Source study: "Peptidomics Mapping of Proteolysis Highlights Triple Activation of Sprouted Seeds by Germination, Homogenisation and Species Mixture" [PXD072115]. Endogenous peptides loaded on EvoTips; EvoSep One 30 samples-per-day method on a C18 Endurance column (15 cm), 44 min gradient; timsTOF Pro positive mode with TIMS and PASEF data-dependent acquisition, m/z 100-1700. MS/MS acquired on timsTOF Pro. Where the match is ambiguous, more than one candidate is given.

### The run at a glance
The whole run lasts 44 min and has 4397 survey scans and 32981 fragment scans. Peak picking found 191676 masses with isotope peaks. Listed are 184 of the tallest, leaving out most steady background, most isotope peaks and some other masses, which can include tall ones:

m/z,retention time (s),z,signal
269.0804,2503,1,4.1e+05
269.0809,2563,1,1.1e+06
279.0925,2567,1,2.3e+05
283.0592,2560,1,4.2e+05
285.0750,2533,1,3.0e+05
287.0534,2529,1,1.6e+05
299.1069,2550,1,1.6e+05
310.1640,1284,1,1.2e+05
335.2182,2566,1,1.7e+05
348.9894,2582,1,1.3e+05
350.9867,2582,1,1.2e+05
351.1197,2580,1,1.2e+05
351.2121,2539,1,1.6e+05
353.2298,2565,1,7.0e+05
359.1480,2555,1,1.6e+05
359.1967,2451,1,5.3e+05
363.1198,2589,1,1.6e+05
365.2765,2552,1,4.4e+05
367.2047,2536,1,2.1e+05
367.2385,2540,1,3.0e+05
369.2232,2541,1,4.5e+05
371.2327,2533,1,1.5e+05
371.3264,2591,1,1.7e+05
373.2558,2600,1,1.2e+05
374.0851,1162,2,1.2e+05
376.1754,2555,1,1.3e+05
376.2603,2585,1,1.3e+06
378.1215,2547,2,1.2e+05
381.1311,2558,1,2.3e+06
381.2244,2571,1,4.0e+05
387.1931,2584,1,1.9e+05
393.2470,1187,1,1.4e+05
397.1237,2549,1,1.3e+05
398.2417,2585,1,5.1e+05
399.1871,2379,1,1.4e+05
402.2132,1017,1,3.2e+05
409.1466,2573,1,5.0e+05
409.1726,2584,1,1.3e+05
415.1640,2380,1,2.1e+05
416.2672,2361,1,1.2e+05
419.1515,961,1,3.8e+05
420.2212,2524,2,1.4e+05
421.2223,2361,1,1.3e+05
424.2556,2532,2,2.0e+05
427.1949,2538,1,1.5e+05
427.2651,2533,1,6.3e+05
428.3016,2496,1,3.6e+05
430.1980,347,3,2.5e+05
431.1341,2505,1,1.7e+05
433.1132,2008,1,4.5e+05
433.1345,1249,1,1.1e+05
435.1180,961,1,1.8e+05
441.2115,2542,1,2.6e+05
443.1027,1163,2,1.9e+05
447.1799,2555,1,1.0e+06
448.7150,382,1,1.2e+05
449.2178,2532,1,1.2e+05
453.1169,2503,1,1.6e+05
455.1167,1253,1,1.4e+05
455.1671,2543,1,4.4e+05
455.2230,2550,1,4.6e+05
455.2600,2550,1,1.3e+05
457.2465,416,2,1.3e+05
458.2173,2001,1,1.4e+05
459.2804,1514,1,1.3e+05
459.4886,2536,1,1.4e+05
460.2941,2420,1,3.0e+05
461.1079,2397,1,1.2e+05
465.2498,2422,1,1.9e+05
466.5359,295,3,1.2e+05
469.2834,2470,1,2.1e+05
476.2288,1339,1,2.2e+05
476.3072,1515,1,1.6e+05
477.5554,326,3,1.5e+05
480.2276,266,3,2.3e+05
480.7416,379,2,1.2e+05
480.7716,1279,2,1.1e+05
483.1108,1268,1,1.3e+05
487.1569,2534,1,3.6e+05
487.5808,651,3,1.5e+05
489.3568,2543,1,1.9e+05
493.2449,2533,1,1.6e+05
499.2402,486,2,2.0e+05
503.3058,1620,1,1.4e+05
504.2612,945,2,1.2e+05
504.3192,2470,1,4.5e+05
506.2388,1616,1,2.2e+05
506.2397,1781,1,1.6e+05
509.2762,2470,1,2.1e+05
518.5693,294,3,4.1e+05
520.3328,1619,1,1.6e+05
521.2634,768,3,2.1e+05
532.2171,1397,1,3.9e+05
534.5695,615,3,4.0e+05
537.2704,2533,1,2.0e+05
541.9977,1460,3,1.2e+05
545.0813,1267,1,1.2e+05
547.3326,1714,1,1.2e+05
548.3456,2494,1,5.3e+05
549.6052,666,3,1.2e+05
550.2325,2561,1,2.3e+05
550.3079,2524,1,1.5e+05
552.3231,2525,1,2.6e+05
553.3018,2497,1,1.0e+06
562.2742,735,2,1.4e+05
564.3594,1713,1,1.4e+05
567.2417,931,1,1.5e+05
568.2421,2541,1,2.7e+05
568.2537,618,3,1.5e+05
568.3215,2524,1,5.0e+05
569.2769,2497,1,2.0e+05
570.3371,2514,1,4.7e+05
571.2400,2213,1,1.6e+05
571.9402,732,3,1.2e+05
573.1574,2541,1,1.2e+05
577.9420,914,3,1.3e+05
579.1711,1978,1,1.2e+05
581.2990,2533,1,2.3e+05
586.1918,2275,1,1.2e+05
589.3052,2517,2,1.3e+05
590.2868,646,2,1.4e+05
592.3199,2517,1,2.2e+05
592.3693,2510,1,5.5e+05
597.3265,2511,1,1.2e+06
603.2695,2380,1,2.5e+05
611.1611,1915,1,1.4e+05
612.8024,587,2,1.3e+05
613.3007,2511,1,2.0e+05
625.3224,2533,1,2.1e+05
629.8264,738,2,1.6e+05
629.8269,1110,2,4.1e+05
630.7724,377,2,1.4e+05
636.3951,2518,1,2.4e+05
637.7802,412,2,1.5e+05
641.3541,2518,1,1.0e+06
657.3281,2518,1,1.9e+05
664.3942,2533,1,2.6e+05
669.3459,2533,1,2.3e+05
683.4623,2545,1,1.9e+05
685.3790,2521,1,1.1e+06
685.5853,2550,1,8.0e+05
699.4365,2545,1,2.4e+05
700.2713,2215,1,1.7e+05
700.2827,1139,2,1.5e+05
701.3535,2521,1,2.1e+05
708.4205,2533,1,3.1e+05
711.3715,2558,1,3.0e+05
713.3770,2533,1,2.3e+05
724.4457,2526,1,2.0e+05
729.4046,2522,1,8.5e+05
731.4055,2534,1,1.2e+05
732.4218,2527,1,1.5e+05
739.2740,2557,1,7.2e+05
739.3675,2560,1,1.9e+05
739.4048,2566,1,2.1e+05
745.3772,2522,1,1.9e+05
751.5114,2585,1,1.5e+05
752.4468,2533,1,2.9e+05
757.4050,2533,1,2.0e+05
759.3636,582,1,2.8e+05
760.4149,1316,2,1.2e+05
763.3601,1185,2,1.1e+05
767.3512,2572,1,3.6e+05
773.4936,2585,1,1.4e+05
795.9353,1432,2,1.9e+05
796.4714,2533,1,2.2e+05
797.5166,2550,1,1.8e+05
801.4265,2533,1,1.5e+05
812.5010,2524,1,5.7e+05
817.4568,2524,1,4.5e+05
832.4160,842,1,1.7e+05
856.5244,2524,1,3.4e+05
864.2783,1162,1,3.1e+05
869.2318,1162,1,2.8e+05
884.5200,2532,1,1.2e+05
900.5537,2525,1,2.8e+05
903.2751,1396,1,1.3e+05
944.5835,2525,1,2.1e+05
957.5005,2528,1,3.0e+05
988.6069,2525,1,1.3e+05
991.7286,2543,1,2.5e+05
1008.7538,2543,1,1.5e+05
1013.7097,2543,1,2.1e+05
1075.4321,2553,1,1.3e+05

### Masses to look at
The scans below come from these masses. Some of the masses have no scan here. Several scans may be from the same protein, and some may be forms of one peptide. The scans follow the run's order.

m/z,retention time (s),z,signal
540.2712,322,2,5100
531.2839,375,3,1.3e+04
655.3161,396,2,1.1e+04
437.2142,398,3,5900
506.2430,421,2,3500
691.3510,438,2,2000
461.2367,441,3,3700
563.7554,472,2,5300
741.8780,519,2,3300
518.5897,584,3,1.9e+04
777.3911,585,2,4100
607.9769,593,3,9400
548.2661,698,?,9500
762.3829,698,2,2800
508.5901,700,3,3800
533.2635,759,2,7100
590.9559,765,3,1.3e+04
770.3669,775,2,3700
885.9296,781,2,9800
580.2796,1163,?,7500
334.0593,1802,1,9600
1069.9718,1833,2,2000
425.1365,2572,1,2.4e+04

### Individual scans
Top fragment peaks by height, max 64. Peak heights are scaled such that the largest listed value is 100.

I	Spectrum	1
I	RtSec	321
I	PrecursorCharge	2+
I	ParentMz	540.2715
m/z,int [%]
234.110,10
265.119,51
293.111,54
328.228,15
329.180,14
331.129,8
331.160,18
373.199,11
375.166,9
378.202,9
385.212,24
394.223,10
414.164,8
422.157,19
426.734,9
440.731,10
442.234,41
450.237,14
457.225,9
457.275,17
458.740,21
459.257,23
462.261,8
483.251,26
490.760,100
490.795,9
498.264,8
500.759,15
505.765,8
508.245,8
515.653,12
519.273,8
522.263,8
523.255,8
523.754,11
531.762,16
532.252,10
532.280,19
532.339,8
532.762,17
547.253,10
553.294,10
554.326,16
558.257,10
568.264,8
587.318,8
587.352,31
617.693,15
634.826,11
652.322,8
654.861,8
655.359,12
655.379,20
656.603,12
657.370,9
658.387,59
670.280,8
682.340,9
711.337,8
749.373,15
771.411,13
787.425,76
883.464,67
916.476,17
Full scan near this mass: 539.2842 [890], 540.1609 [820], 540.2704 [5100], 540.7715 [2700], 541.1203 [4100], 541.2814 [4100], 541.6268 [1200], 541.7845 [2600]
Assigned peaks: y2+ 234.11 | y3+ 331.16 | y4+ 459.26 | y5+ 587.35 | y6+ 658.39 | y7+ 787.43 | y7++ 394.22 | y8+ 916.48 | y8++ 458.74 | b2+ 293.11 | b3+ 422.16 | b6+ 749.37 | y4-NH3+ 442.23 | y7-H2O++ 385.21 | a2+ 265.12 | precursor-NH3++ 531.76 | int(EAK) 329.18 | int(EAKK) 457.28
Interpretation: YEEAKKPTN
Certainty: high

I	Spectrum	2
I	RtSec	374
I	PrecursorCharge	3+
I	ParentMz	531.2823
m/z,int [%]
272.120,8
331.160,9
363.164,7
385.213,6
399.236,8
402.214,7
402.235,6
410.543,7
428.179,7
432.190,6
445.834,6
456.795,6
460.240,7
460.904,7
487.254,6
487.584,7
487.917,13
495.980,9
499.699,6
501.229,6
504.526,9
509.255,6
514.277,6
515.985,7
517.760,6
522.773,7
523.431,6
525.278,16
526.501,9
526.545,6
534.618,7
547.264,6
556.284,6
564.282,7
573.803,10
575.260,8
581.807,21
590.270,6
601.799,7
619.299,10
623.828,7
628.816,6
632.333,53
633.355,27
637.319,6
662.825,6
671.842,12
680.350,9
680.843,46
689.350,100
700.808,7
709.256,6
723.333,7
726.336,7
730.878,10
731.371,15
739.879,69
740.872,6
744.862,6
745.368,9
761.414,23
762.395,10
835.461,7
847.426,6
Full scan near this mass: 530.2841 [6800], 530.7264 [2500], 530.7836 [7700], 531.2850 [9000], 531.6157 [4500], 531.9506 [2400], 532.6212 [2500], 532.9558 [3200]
Assigned peaks: y6+ 633.36 | y7+ 761.41 | y11++ 581.81 | y12++ 632.33 | y13++ 689.35 | y14++ 739.88 | b12++ 637.32 | y10-NH3++ 522.77 | y13-H2O++ 680.35 | y13-NH3++ 680.84 | y14-H2O++ 730.88 | y14-NH3++ 731.37 | b11-NH3++ 564.28 | b12-NH3++ 628.82 | precursor-H2O+++ 525.28 | int(TTQ) 331.16
Interpretation: LTNTTQTAQGKEATK
Certainty: high

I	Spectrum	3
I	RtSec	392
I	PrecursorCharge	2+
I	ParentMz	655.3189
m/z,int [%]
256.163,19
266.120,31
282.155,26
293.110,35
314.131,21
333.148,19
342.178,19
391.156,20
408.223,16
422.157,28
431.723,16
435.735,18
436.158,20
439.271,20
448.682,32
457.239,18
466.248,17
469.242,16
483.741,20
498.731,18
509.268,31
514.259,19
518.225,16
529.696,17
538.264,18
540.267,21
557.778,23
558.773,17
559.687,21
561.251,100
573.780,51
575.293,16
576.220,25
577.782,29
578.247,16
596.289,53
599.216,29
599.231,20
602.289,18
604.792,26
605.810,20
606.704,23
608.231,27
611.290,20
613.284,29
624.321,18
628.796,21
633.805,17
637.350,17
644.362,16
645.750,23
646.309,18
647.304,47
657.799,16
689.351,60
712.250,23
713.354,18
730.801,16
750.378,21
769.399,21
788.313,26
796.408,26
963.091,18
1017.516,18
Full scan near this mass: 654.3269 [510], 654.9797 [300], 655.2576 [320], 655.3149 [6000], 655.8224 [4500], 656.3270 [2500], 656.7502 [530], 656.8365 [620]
Compared with scan 1, this peptide measures about 230.09 Da heavier. Shared peaks include that scan's b2+ and b3+. Shifted by that mass, divided by the ion's charge: that scan's y3+ to 561.25 (y5+ here), y4+ to 689.35 (y6+ here), y7+ to 1017.52 (y9+ here), y7++ to 509.27 (y9++ here), y8++ to 573.78 (y10++ here).
Assigned peaks: y5+ 561.25 | y6+ 689.35 | y9+ 1017.52 | y9++ 509.27 | y10++ 573.78 | b2+ 293.11 | b3+ 422.16 | y8-H2O++ 435.74 | precursor-H2O++ 646.31
Interpretation: YEEAKKPTNET
Certainty: fairly high

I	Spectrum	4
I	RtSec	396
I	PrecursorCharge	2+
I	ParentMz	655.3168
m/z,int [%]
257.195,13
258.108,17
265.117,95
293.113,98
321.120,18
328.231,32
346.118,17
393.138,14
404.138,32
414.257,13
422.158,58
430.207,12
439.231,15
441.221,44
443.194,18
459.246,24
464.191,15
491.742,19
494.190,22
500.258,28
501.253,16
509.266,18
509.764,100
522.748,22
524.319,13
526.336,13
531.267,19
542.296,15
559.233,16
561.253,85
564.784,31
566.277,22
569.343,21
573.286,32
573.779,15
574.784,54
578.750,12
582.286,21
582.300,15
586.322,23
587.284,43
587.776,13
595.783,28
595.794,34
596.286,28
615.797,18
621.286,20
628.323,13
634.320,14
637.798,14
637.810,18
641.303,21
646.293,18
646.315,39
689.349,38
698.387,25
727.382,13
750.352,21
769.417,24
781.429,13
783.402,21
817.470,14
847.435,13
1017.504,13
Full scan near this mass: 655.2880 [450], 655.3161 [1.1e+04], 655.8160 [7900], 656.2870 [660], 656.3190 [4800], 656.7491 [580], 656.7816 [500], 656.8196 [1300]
The same precursor as scan 3 and at about the same time. The peaks in common include that scan's b2+, b3+, y5+, y6+, y9+, y9++ and y10++.
Assigned peaks: y4+ 464.19 | y5+ 561.25 | y6+ 689.35 | y9+ 1017.50 | y9++ 509.27 | y10++ 573.78 | b2+ 293.11 | b3+ 422.16 | b5+ 621.29 | b9++ 531.27 | b10++ 595.78 | y3-NH3+ 346.12 | y9-H2O++ 500.26 | y10-H2O++ 564.78 | b3-H2O+ 404.14 | b9-NH3++ 522.75 | b10-NH3++ 587.28 | a2+ 265.12 | precursor-H2O++ 646.32 | int(KK) 257.20 | b10++ 13C 596.29
Interpretation: YEEAKKPTNET
Certainty: high

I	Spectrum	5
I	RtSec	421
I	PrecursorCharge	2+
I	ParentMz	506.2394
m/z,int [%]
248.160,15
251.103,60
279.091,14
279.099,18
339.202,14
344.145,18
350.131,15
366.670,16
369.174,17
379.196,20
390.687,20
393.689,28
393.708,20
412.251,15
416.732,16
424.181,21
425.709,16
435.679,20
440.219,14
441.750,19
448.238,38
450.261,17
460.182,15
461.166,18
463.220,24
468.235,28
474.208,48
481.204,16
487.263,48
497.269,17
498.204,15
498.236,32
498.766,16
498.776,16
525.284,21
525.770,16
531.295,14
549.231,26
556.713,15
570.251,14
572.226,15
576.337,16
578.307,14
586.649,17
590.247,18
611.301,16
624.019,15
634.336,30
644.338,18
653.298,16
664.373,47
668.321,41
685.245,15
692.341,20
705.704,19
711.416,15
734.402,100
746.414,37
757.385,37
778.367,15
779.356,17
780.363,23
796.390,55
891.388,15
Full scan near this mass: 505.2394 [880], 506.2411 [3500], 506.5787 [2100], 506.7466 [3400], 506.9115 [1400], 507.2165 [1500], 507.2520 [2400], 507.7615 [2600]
Assigned peaks: y2+ 248.16 | y4+ 448.24 | y5+ 611.30 | y6+ 668.32 | y7+ 796.39 | y7-H2O+ 778.37 | y7-NH3+ 779.36
Interpretation: SQQGYEATK
Certainty: fairly high

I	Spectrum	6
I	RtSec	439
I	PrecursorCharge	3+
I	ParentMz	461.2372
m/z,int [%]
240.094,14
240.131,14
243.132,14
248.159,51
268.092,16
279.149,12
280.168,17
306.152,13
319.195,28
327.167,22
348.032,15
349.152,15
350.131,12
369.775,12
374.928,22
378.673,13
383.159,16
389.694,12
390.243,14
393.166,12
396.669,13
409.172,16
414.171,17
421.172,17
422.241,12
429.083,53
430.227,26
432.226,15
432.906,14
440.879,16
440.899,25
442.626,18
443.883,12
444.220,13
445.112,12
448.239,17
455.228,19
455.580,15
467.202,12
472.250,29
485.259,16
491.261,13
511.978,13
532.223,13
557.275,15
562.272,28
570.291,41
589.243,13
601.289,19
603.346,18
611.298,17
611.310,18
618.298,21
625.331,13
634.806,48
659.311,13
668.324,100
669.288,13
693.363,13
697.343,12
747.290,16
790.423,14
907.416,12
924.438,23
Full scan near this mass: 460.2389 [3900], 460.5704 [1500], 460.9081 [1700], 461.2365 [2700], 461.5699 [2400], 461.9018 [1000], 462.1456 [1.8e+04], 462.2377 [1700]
Against scan 5, this peptide measures about 370.23 Da heavier. Shared peaks include scan 5's y2+, y4+, y5+ and y6+.
Assigned peaks: y2+ 248.16 | y3+ 319.20 | y4+ 448.24 | y5+ 611.30 | y5++ 306.15 | y6+ 668.32 | y8+ 924.44 | y10++ 570.29 | y11++ 634.81 | b2+ 243.13 | b11++ 618.30 | y4-H2O+ 430.23 | y7-H2O++ 389.69 | y8-NH3+ 907.42 | b6-NH3+ 697.34 | precursor-H2O+++ 455.23 | int(GYE) 350.13 | int(GYEA) 421.17 | int(KSQQ) 472.25
Interpretation: IEKSQQGYEATK
Certainty: high

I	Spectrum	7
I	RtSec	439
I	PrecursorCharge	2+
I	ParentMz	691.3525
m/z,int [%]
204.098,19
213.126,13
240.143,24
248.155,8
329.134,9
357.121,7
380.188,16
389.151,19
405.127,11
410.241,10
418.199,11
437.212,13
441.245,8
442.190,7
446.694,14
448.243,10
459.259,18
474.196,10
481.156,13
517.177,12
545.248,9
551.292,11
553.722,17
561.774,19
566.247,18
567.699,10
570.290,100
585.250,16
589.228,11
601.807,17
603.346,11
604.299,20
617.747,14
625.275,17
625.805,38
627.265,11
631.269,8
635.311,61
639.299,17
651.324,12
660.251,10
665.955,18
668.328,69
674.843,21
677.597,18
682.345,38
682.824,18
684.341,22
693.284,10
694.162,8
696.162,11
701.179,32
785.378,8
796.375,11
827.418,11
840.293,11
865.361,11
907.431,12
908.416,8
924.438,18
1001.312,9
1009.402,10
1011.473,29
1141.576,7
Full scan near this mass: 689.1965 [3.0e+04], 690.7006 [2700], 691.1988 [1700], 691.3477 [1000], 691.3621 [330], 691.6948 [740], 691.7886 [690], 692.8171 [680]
Same neutral mass as scan 6, at another charge and at about the same time. Recurring here: that scan's y4+, y6+, y8+ and y10++.
Assigned peaks: y4+ 448.24 | y6+ 668.33 | y7+ 796.38 | y8+ 924.44 | y9+ 1011.47 | y10++ 570.29 | y8-NH3+ 907.43 | y10-NH3++ 561.77 | y11-H2O++ 625.81 | precursor-H2O++ 682.35
Interpretation: IEKSQQGYEATK
Certainty: high

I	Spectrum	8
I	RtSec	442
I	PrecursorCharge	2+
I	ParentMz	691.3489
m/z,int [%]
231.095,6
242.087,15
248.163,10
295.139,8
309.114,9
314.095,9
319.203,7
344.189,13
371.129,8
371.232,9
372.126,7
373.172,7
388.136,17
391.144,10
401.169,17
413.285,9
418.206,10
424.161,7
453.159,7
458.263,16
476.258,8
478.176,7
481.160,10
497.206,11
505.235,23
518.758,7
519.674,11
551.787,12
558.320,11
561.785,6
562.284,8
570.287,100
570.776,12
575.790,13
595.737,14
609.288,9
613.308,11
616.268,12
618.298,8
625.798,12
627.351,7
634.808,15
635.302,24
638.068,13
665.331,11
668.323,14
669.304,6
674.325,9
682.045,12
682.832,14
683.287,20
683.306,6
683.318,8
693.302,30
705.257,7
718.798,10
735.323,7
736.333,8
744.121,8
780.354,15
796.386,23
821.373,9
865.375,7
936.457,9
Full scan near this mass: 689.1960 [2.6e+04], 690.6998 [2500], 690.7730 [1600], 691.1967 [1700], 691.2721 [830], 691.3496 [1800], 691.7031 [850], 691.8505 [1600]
The same neutral mass as scan 6, in a different charge state and at about the same time. The peaks in common include scan 6's b11++, y2+, y3+, y6+, y10++ and y11++.
Assigned peaks: y2+ 248.16 | y3+ 319.20 | y6+ 668.32 | y7+ 796.39 | y10++ 570.29 | y11++ 634.81 | b3+ 371.23 | b4+ 458.26 | b11++ 618.30 | y10-NH3++ 561.79 | y11-H2O++ 625.80 | b11-H2O++ 609.29 | precursor-NH3++ 682.83 | y10-NH3++ 13C 562.28
Interpretation: IEKSQQGYEATK
Certainty: high

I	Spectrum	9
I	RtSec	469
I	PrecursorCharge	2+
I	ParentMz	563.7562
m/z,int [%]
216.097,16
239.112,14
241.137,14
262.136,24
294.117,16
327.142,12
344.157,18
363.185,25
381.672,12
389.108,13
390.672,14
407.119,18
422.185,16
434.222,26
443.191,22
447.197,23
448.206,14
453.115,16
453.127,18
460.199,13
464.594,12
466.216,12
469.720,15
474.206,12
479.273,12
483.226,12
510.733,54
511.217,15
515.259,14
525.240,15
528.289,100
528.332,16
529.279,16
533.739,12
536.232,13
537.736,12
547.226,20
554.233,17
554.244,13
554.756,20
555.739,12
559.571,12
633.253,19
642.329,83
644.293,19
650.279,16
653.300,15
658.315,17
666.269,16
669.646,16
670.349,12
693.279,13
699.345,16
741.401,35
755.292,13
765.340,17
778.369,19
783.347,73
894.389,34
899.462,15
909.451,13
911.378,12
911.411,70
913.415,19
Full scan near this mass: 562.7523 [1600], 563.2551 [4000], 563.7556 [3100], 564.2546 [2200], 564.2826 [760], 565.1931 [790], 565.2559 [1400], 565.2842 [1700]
Against scan 5, the neutral mass is about 115.03 Da heavier. Shifted by that mass: scan 5's y2+ to 363.19 (y3+ here), y6+ to 783.35 (y7+ here), y7+ to 911.41 (y8+ here).
Assigned peaks: y2+ 262.14 | y3+ 363.19 | y4+ 434.22 | y7+ 783.35 | y8+ 911.41 | b2+ 216.10 | b3+ 344.16 | b6+ 693.28 | y7-H2O+ 765.34 | y8-NH3+ 894.39 | y8-H2O++ 447.20
Interpretation: SQQGYEATKD
Certainty: high

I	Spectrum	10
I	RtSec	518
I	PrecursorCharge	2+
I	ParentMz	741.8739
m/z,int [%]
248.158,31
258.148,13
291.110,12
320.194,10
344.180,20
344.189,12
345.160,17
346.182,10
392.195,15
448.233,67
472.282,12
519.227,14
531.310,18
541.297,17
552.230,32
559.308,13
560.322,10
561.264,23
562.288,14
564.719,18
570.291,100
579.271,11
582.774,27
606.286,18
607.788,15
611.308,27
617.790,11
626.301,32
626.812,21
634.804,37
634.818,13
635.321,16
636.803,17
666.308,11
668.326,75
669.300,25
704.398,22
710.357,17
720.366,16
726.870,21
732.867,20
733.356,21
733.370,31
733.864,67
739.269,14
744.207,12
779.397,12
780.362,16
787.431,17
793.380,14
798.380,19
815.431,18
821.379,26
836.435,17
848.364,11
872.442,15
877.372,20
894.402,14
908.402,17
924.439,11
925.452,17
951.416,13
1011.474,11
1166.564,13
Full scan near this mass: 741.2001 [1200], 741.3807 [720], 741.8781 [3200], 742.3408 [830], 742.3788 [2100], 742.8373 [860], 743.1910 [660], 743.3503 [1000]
Against scan 7, this peptide measures about 101.04 Da heavier. Shared peaks include that scan's y4+, y6+, y8+, y9+ and y10++.
Assigned peaks: y2+ 248.16 | y4+ 448.23 | y5+ 611.31 | y6+ 668.33 | y8+ 924.44 | y9+ 1011.47 | y10++ 570.29 | y11++ 634.80 | b3+ 344.18 | b4+ 472.28 | b5+ 559.31 | b6++ 344.19 | b7+ 815.43 | b8+ 872.44 | b10++ 582.77 | y11-NH3++ 626.30 | b5-H2O+ 541.30 | a5+ 531.31 | a7+ 787.43 | precursor-H2O++ 732.87 | precursor-NH3++ 733.36 | precursor-H2O++ 13C 733.37
Interpretation: TIEKSQQGYEATK
Certainty: high

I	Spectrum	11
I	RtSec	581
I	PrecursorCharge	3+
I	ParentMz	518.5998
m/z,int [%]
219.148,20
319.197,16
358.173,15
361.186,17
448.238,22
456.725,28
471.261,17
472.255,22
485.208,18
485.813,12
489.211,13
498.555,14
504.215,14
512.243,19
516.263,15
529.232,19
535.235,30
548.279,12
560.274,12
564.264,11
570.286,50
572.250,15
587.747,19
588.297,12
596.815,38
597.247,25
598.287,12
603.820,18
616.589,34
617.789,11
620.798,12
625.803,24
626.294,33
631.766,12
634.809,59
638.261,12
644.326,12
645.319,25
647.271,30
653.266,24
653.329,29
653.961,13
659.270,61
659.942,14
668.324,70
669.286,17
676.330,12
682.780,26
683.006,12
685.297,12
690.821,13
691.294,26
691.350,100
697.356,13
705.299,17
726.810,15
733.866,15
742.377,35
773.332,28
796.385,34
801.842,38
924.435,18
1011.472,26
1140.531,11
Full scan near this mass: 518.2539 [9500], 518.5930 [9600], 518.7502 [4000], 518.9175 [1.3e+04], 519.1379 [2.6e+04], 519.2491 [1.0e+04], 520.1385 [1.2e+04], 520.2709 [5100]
Relative to scan 10, the neutral mass is about 71.04 Da heavier. Shared peaks include that scan's y4+, y6+, y8+, y9+, y10++ and y11++. Shifted by that mass: scan 10's y2+ to 319.20 (y3+ here).
Assigned peaks: y3+ 319.20 | y4+ 448.24 | y6+ 668.32 | y7+ 796.39 | y8+ 924.44 | y9+ 1011.47 | y10++ 570.29 | y11++ 634.81 | y12++ 691.35 | y11-H2O++ 625.80 | y11-NH3++ 626.29
Interpretation: ATIEKSQQGYEATK
Certainty: high

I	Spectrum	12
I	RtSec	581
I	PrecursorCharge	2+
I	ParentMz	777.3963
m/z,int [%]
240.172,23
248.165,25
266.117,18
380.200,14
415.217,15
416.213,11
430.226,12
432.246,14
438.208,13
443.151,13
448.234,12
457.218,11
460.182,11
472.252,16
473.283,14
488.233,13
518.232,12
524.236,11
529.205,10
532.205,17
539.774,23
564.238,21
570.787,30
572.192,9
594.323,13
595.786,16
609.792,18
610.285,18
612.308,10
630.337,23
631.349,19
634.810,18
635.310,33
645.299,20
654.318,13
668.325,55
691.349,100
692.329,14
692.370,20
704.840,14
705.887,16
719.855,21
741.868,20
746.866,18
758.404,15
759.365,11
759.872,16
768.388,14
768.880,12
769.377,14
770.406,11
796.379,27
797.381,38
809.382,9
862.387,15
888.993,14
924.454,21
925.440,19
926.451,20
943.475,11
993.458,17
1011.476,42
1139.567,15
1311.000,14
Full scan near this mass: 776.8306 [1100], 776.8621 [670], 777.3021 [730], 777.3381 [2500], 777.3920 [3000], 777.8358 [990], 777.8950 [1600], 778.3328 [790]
Same neutral mass as scan 11, in a different charge state and at about the same time. Shared peaks include scan 11's y4+, y6+, y7+, y8+, y9+, y11++ and y12++.
Assigned peaks: y2+ 248.17 | y4+ 448.23 | y6+ 668.33 | y7+ 796.38 | y8+ 924.45 | y9+ 1011.48 | y10+ 1139.57 | y11++ 634.81 | y12++ 691.35 | y13++ 741.87 | b4+ 415.22 | b6+ 630.34 | b7+ 758.40 | b9+ 943.48 | b9++ 472.25 | y4-H2O+ 430.23 | y9-H2O+ 993.46 | b9-NH3+ 926.45 | b11-NH3++ 609.79 | b12-NH3++ 645.30 | precursor-H2O++ 768.39 | precursor-NH3++ 768.88 | precursor-NH3++ 13C 769.38
Interpretation: ATIEKSQQGYEATK
Certainty: high

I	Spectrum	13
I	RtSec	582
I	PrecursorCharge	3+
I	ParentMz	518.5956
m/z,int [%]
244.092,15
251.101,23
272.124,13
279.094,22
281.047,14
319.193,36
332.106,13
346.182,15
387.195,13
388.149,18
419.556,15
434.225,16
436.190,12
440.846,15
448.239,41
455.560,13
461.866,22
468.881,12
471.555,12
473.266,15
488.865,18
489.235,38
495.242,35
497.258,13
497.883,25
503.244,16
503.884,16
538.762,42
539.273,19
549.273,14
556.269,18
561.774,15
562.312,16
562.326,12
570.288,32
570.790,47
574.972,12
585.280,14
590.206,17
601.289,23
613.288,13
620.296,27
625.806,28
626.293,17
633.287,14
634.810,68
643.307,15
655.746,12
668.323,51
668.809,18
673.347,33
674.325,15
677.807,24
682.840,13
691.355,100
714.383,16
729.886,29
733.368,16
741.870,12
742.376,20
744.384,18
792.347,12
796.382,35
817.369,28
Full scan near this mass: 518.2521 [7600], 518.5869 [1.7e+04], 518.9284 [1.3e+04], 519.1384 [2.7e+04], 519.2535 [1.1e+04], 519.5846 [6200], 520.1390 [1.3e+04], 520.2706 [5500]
Same precursor as scan 11 and at about the same time. Recurring here: scan 11's y3+, y4+, y6+, y7+, y10++, y11++ and y12++.
Assigned peaks: y3+ 319.19 | y4+ 448.24 | y6+ 668.32 | y7+ 796.38 | y10++ 570.29 | y11++ 634.81 | y12++ 691.36 | y13++ 741.87 | y10-NH3++ 561.77 | y11-H2O++ 625.81 | y11-NH3++ 626.29 | y12-NH3++ 682.84 | y13-NH3++ 733.37 | y13++ 13C 742.38
Interpretation: ATIEKSQQGYEATK
Certainty: high

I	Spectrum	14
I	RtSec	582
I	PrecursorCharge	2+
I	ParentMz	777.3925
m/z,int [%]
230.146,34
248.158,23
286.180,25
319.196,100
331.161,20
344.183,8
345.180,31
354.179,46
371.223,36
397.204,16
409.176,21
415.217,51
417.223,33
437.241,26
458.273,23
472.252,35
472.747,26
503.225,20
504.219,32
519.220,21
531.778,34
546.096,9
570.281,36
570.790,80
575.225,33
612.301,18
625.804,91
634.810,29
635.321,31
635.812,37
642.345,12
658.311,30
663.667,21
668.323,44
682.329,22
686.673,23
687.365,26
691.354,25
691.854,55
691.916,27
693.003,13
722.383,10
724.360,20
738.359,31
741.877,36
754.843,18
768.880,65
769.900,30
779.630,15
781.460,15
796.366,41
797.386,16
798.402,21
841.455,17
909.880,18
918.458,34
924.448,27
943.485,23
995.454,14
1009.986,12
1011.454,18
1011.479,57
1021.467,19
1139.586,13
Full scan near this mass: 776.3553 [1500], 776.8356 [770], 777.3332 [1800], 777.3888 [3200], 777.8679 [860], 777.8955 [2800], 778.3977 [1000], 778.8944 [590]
Same neutral mass as scan 13, at another charge and at about the same time. The peaks in common include scan 13's y3+, y6+, y10++, y11++, y12++ and y13++.
Assigned peaks: y2+ 248.16 | y3+ 319.20 | y6+ 668.32 | y8+ 924.45 | y9+ 1011.48 | y10+ 1139.59 | y10++ 570.28 | y11++ 634.81 | y12++ 691.35 | y13++ 741.88 | b3+ 286.18 | b4+ 415.22 | b9+ 943.49 | b9++ 472.25 | y2-H2O+ 230.15 | y11-H2O++ 625.80 | b4-H2O+ 397.20 | precursor-NH3++ 768.88 | int(TIE) 344.18 | int(EKS) 345.18
Interpretation: ATIEKSQQGYEATK
Certainty: high

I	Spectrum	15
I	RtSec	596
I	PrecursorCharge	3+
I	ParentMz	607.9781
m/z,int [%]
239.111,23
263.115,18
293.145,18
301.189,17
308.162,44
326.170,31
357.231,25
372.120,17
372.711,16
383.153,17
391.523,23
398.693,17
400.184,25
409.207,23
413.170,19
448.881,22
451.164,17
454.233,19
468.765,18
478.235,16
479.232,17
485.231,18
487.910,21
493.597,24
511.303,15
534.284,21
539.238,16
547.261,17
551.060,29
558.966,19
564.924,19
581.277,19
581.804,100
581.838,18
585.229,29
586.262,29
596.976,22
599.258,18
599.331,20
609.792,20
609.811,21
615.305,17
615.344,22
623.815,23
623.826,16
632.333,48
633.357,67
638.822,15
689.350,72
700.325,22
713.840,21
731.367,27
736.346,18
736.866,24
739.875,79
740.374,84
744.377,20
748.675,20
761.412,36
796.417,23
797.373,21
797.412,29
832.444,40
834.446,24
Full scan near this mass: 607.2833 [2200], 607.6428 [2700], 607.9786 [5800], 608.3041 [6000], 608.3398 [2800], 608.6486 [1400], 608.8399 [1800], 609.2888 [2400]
Compared with scan 2, the neutral mass is about 230.09 Da heavier. Shared peaks include that scan's y6+, y7+, y11++, y12++, y13++ and y14++.
Assigned peaks: y6+ 633.36 | y7+ 761.41 | y8+ 832.44 | y11++ 581.80 | y12++ 632.33 | y13++ 689.35 | y14++ 739.88 | y15++ 796.42 | y3-H2O+ 301.19 | y6-H2O+ 615.34 | y7-NH3+ 744.38 | y12-NH3++ 623.82 | y14-NH3++ 731.37 | b3-H2O+ 326.17 | y14++ 13C 740.37
Interpretation: ETLTNTTQTAQGKEATK
Certainty: high

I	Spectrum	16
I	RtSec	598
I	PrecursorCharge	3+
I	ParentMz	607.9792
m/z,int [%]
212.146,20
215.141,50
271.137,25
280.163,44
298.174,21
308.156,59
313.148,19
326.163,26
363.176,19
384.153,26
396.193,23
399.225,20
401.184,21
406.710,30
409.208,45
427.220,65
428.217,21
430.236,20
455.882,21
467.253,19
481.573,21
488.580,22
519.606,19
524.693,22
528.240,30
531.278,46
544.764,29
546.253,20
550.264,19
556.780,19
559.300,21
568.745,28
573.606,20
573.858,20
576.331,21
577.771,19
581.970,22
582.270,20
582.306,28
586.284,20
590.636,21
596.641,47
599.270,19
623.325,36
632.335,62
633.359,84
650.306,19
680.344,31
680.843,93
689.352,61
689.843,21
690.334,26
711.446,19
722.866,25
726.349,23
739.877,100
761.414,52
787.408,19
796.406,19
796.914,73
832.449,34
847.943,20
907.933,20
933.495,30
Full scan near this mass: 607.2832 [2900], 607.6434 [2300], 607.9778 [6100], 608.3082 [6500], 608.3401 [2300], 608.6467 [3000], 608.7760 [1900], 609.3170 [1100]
The same precursor as scan 15 and at about the same time. Recurring here: scan 15's y6+, y7+, y8+, y12++, y13++, y14++ and y15++.
Assigned peaks: y5+ 576.33 | y6+ 633.36 | y7+ 761.41 | y8+ 832.45 | y9+ 933.50 | y9++ 467.25 | y10++ 531.28 | y12++ 632.34 | y13++ 689.35 | y14++ 739.88 | y15++ 796.41 | y4-H2O+ 430.24 | y5-NH3+ 559.30 | y5-NH3++ 280.16 | y12-H2O++ 623.33 | y13-H2O++ 680.34 | y13-NH3++ 680.84 | y15-H2O++ 787.41 | b4-H2O+ 427.22
Interpretation: ETLTNTTQTAQGKEATK
Certainty: high

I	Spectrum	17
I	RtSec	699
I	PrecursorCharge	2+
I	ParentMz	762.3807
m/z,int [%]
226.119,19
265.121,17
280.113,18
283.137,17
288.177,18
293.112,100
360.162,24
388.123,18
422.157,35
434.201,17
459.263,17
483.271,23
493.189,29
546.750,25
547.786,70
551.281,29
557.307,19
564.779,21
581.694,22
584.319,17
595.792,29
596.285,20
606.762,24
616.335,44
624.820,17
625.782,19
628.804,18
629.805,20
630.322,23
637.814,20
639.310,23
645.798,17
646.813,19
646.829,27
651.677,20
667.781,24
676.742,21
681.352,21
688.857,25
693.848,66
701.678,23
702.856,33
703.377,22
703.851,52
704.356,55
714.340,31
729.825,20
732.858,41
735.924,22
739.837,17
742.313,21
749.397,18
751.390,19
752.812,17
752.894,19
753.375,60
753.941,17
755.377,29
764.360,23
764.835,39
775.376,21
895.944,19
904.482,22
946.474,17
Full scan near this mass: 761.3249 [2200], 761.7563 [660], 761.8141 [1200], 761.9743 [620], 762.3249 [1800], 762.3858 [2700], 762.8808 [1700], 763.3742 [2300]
Compared with scan 3, the neutral mass is about 214.12 Da heavier. The peaks in common include that scan's b2+ and b3+. Shifted by that mass, divided by the ion's charge: that scan's y5+ to 775.38 (y7+ here), y9++ to 616.34 (y11++ here).
Assigned peaks: y7+ 775.38 | y11++ 616.34 | b2+ 293.11 | b3+ 422.16 | b4+ 493.19 | b6+ 749.40 | b10++ 595.79 | b12++ 702.86 | b12-H2O++ 693.85 | a2+ 265.12 | precursor-H2O++ 753.38
Interpretation: YEEAKKPTNETLT
Certainty: fairly high

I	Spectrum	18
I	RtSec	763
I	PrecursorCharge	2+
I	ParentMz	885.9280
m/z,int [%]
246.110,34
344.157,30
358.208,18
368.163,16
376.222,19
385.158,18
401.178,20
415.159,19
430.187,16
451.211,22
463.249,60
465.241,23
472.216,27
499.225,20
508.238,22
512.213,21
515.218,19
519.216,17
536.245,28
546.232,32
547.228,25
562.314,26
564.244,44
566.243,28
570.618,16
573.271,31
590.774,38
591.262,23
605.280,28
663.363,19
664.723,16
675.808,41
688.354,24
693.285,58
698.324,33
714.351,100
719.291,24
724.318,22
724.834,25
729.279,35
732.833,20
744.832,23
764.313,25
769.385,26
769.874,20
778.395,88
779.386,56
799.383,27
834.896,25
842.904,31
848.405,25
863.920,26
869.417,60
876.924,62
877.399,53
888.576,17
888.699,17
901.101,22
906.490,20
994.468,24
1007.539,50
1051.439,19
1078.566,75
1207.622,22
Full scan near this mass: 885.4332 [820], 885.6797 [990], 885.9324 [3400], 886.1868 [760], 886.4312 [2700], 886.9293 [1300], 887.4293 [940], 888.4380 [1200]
Compared with scan 9, this peptide measures about 644.34 Da heavier. Shared peaks include that scan's b3+ and b6+. Moved by the same mass: scan 9's y2+ to 906.49 (y9+ here), y3+ to 1007.54 (y10+ here), y4+ to 1078.57 (y11+ here).
Assigned peaks: y4+ 376.22 | y5+ 463.25 | y6+ 562.31 | y7+ 663.36 | y8+ 778.40 | y9+ 906.49 | y10+ 1007.54 | y11+ 1078.57 | y12+ 1207.62 | y14++ 714.35 | b3+ 344.16 | b4+ 401.18 | b5+ 564.24 | b6+ 693.29 | b7+ 764.31 | b11++ 605.28 | b13++ 698.32 | y4-H2O+ 358.21 | y15-H2O++ 769.39 | y15-NH3++ 769.87 | b5-H2O+ 546.23 | b14-H2O++ 732.83 | a5+ 536.25 | precursor-H2O++ 876.92 | precursor-NH3++ 877.40 | int(SSA) 246.11
Interpretation: SQQGYEATKDTVSSAAK
Certainty: high

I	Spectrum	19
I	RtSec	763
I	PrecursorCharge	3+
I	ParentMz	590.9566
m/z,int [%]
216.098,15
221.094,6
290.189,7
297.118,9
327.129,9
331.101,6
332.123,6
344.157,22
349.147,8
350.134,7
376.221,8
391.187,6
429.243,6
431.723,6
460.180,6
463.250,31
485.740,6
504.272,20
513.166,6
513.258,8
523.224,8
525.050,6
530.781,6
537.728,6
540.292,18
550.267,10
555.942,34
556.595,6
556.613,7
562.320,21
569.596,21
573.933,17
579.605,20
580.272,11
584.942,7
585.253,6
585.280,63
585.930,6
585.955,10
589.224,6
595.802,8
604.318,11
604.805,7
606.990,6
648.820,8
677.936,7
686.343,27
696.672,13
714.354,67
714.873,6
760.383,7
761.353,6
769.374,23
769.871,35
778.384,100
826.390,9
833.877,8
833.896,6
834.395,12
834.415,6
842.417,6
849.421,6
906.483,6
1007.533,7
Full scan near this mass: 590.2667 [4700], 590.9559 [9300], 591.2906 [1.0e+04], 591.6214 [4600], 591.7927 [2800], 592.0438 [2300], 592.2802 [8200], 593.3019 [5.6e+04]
The same neutral mass as scan 18, at another charge and at about the same time. Shared peaks include that scan's b3+, y4+, y5+, y6+, y8+, y9+, y10+ and y14++.
Assigned peaks: y4+ 376.22 | y5+ 463.25 | y6+ 562.32 | y8+ 778.38 | y9+ 906.48 | y10+ 1007.53 | y10++ 504.27 | y12++ 604.32 | y14++ 714.35 | y16++ 842.42 | b2+ 216.10 | b3+ 344.16 | y8-H2O+ 760.38 | y11-H2O++ 530.78 | y12-NH3++ 595.80 | y15-H2O++ 769.37 | y15-NH3++ 769.87 | y16-NH3++ 833.90 | b3-NH3+ 327.13 | precursor-H2O+++ 584.94 | precursor-NH3+++ 585.28 | int(GY) 221.09 | int(GYE-H2O) 332.12 | int(GYE) 350.13 | y16-NH3++ 13C 834.40
Interpretation: SQQGYEATKDTVSSAAK
Certainty: high

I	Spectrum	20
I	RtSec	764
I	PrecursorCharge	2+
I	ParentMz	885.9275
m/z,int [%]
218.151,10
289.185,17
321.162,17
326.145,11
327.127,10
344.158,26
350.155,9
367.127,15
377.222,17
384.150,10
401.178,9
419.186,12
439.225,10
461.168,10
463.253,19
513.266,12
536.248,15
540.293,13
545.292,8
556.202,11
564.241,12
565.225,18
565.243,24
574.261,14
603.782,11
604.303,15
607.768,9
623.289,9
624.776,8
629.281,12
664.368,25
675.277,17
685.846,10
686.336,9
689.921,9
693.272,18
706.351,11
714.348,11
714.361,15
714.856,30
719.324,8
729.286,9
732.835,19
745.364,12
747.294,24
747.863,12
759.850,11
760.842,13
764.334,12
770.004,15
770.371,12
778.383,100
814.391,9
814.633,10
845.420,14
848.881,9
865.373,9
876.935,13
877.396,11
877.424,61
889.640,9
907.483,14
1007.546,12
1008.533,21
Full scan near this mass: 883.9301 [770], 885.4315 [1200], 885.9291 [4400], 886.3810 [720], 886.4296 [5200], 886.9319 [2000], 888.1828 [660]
The same precursor as scan 18 and at about the same time. Shared peaks include that scan's b3+, b4+, b5+, b6+, y5+, y8+, y10+ and y14++.
Assigned peaks: y2+ 218.15 | y3+ 289.19 | y5+ 463.25 | y8+ 778.38 | y10+ 1007.55 | y12++ 604.30 | y13++ 685.85 | y14++ 714.35 | b3+ 344.16 | b4+ 401.18 | b5+ 564.24 | b6+ 693.27 | b7+ 764.33 | b8+ 865.37 | y6-NH3+ 545.29 | b3-H2O+ 326.15 | b3-NH3+ 327.13 | b4-NH3+ 384.15 | b6-H2O+ 675.28 | b7-NH3+ 747.29 | b14-H2O++ 732.84 | a5+ 536.25 | precursor-H2O++ 876.94 | precursor-NH3++ 877.42
Interpretation: SQQGYEATKDTVSSAAK
Certainty: high

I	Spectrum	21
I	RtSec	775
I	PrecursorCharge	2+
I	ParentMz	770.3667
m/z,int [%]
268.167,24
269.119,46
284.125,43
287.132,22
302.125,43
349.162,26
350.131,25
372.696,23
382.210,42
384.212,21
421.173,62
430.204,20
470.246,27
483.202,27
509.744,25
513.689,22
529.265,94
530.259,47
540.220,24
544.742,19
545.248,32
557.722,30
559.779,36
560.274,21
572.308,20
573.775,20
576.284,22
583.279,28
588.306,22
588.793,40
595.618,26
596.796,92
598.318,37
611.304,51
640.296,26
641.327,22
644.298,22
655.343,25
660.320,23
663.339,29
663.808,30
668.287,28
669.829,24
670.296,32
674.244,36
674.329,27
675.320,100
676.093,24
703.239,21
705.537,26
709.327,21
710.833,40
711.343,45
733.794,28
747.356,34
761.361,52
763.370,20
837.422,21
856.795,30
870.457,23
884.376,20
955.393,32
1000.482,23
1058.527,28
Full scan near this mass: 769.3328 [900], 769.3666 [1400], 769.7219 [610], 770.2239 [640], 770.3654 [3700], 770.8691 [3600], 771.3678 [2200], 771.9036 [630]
Assigned peaks: y4+ 483.20 | y5+ 540.22 | y6+ 668.29 | b3+ 287.13 | b5+ 529.27 | b7++ 372.70 | b9+ 1000.48 | b12++ 675.32 | b13++ 710.83 | b3-H2O+ 269.12 | b4-H2O+ 382.21 | precursor-H2O++ 761.36 | int(GYE) 350.13
Interpretation: NATIEKSQQGYEAT
Certainty: high

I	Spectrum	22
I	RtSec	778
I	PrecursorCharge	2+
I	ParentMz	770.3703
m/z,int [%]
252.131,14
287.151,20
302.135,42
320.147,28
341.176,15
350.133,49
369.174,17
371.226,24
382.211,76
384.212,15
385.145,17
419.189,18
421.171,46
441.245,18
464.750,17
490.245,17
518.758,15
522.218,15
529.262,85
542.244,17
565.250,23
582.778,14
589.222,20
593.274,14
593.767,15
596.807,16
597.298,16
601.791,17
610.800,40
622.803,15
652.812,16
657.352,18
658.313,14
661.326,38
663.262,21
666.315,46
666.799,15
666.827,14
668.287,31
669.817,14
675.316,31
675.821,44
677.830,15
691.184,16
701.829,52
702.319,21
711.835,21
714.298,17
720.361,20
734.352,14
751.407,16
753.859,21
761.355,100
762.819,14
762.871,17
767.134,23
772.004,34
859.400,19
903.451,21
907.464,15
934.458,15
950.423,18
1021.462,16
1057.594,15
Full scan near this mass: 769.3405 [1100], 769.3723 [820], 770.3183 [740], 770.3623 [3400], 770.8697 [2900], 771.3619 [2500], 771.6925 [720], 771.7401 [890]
Assigned peaks: -
Interpretation: no peptide assigned

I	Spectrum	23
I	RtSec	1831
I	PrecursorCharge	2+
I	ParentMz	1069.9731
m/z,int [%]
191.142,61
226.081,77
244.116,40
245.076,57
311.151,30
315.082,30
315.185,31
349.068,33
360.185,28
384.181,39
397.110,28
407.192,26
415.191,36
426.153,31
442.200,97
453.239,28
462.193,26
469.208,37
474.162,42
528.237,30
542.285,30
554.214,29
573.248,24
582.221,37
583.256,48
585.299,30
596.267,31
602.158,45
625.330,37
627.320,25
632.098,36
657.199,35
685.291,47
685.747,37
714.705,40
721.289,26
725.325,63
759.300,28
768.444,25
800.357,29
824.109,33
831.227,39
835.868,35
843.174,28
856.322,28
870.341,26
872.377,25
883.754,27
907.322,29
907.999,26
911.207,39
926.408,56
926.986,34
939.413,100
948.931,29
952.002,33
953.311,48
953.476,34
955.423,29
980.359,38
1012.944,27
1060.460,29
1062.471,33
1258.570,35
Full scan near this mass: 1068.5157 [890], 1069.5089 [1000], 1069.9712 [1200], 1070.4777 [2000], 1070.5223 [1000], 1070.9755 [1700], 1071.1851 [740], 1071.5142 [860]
Assigned peaks: y4+ 596.27 | y8+ 939.41 | y17++ 948.93 | y18++ 1012.94 | b4+ 442.20 | b6+ 685.29 | b2-NH3+ 226.08 | b5-NH3+ 554.21 | b8-NH3+ 870.34
Interpretation: NQAQENAMEAISGAQERYE
Certainty: medium

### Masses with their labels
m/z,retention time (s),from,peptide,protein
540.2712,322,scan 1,YEEAKKPTN,Seed biotin-containing protein SBP65 (A0A1S2XET4)
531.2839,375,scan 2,LTNTTQTAQGKEATK,Seed biotin-containing protein SBP65 (A0A1S2XET4)
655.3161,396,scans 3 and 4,YEEAKKPTNET,Seed biotin-containing protein SBP65 (A0A1S2XET4)
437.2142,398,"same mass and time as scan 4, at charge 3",YEEAKKPTNET,Seed biotin-containing protein SBP65 (A0A1S2XET4)
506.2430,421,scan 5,SQQGYEATK,Seed biotin-containing protein SBP65 (A0A1S2XET4)
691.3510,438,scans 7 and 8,IEKSQQGYEATK,Seed biotin-containing protein SBP65 (A0A1S2XET4)
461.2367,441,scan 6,IEKSQQGYEATK,Seed biotin-containing protein SBP65 (A0A1S2XET4)
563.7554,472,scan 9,SQQGYEATKD,Seed biotin-containing protein SBP65 (A0A1S2XET4)
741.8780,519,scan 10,TIEKSQQGYEATK,Seed biotin-containing protein SBP65 (A0A1S2XET4)
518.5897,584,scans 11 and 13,ATIEKSQQGYEATK,Seed biotin-containing protein SBP65 (A0A1S2XET4)
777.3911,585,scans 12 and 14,ATIEKSQQGYEATK,Seed biotin-containing protein SBP65 (A0A1S2XET4)
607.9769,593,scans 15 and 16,ETLTNTTQTAQGKEATK,Seed biotin-containing protein SBP65 (A0A1S2XET4)
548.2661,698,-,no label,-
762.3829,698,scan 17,YEEAKKPTNETLT,Seed biotin-containing protein SBP65 (A0A1S2XET4)
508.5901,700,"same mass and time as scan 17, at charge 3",YEEAKKPTNETLT,Seed biotin-containing protein SBP65 (A0A1S2XET4)
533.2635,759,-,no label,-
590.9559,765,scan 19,SQQGYEATKDTVSSAAK,Seed biotin-containing protein SBP65 (A0A1S2XET4)
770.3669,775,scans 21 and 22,NATIEKSQQGYEAT,Seed biotin-containing protein SBP65 (A0A1S2XET4)
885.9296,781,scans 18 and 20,SQQGYEATKDTVSSAAK,Seed biotin-containing protein SBP65 (A0A1S2XET4)
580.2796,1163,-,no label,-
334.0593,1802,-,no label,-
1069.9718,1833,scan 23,NQAQENAMEAISGAQERYE (uncertain),"Seed biotin-containing protein SBP65 (A0A1S2XET4), if the peptide is right"
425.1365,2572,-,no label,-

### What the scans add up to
- Scans 1, 2, 3, 4, 5, 6, 7, 8, 9, 10, 11, 12, 13, 14, 15, 16, 17, 18, 19, 20 and 21: 12 peptides of Seed biotin-containing protein SBP65 (LOC101504303, A0A1S2XET4). These scans cover residues 239-264 and 283-305 of its 667 residues. Scan 23 may belong here too.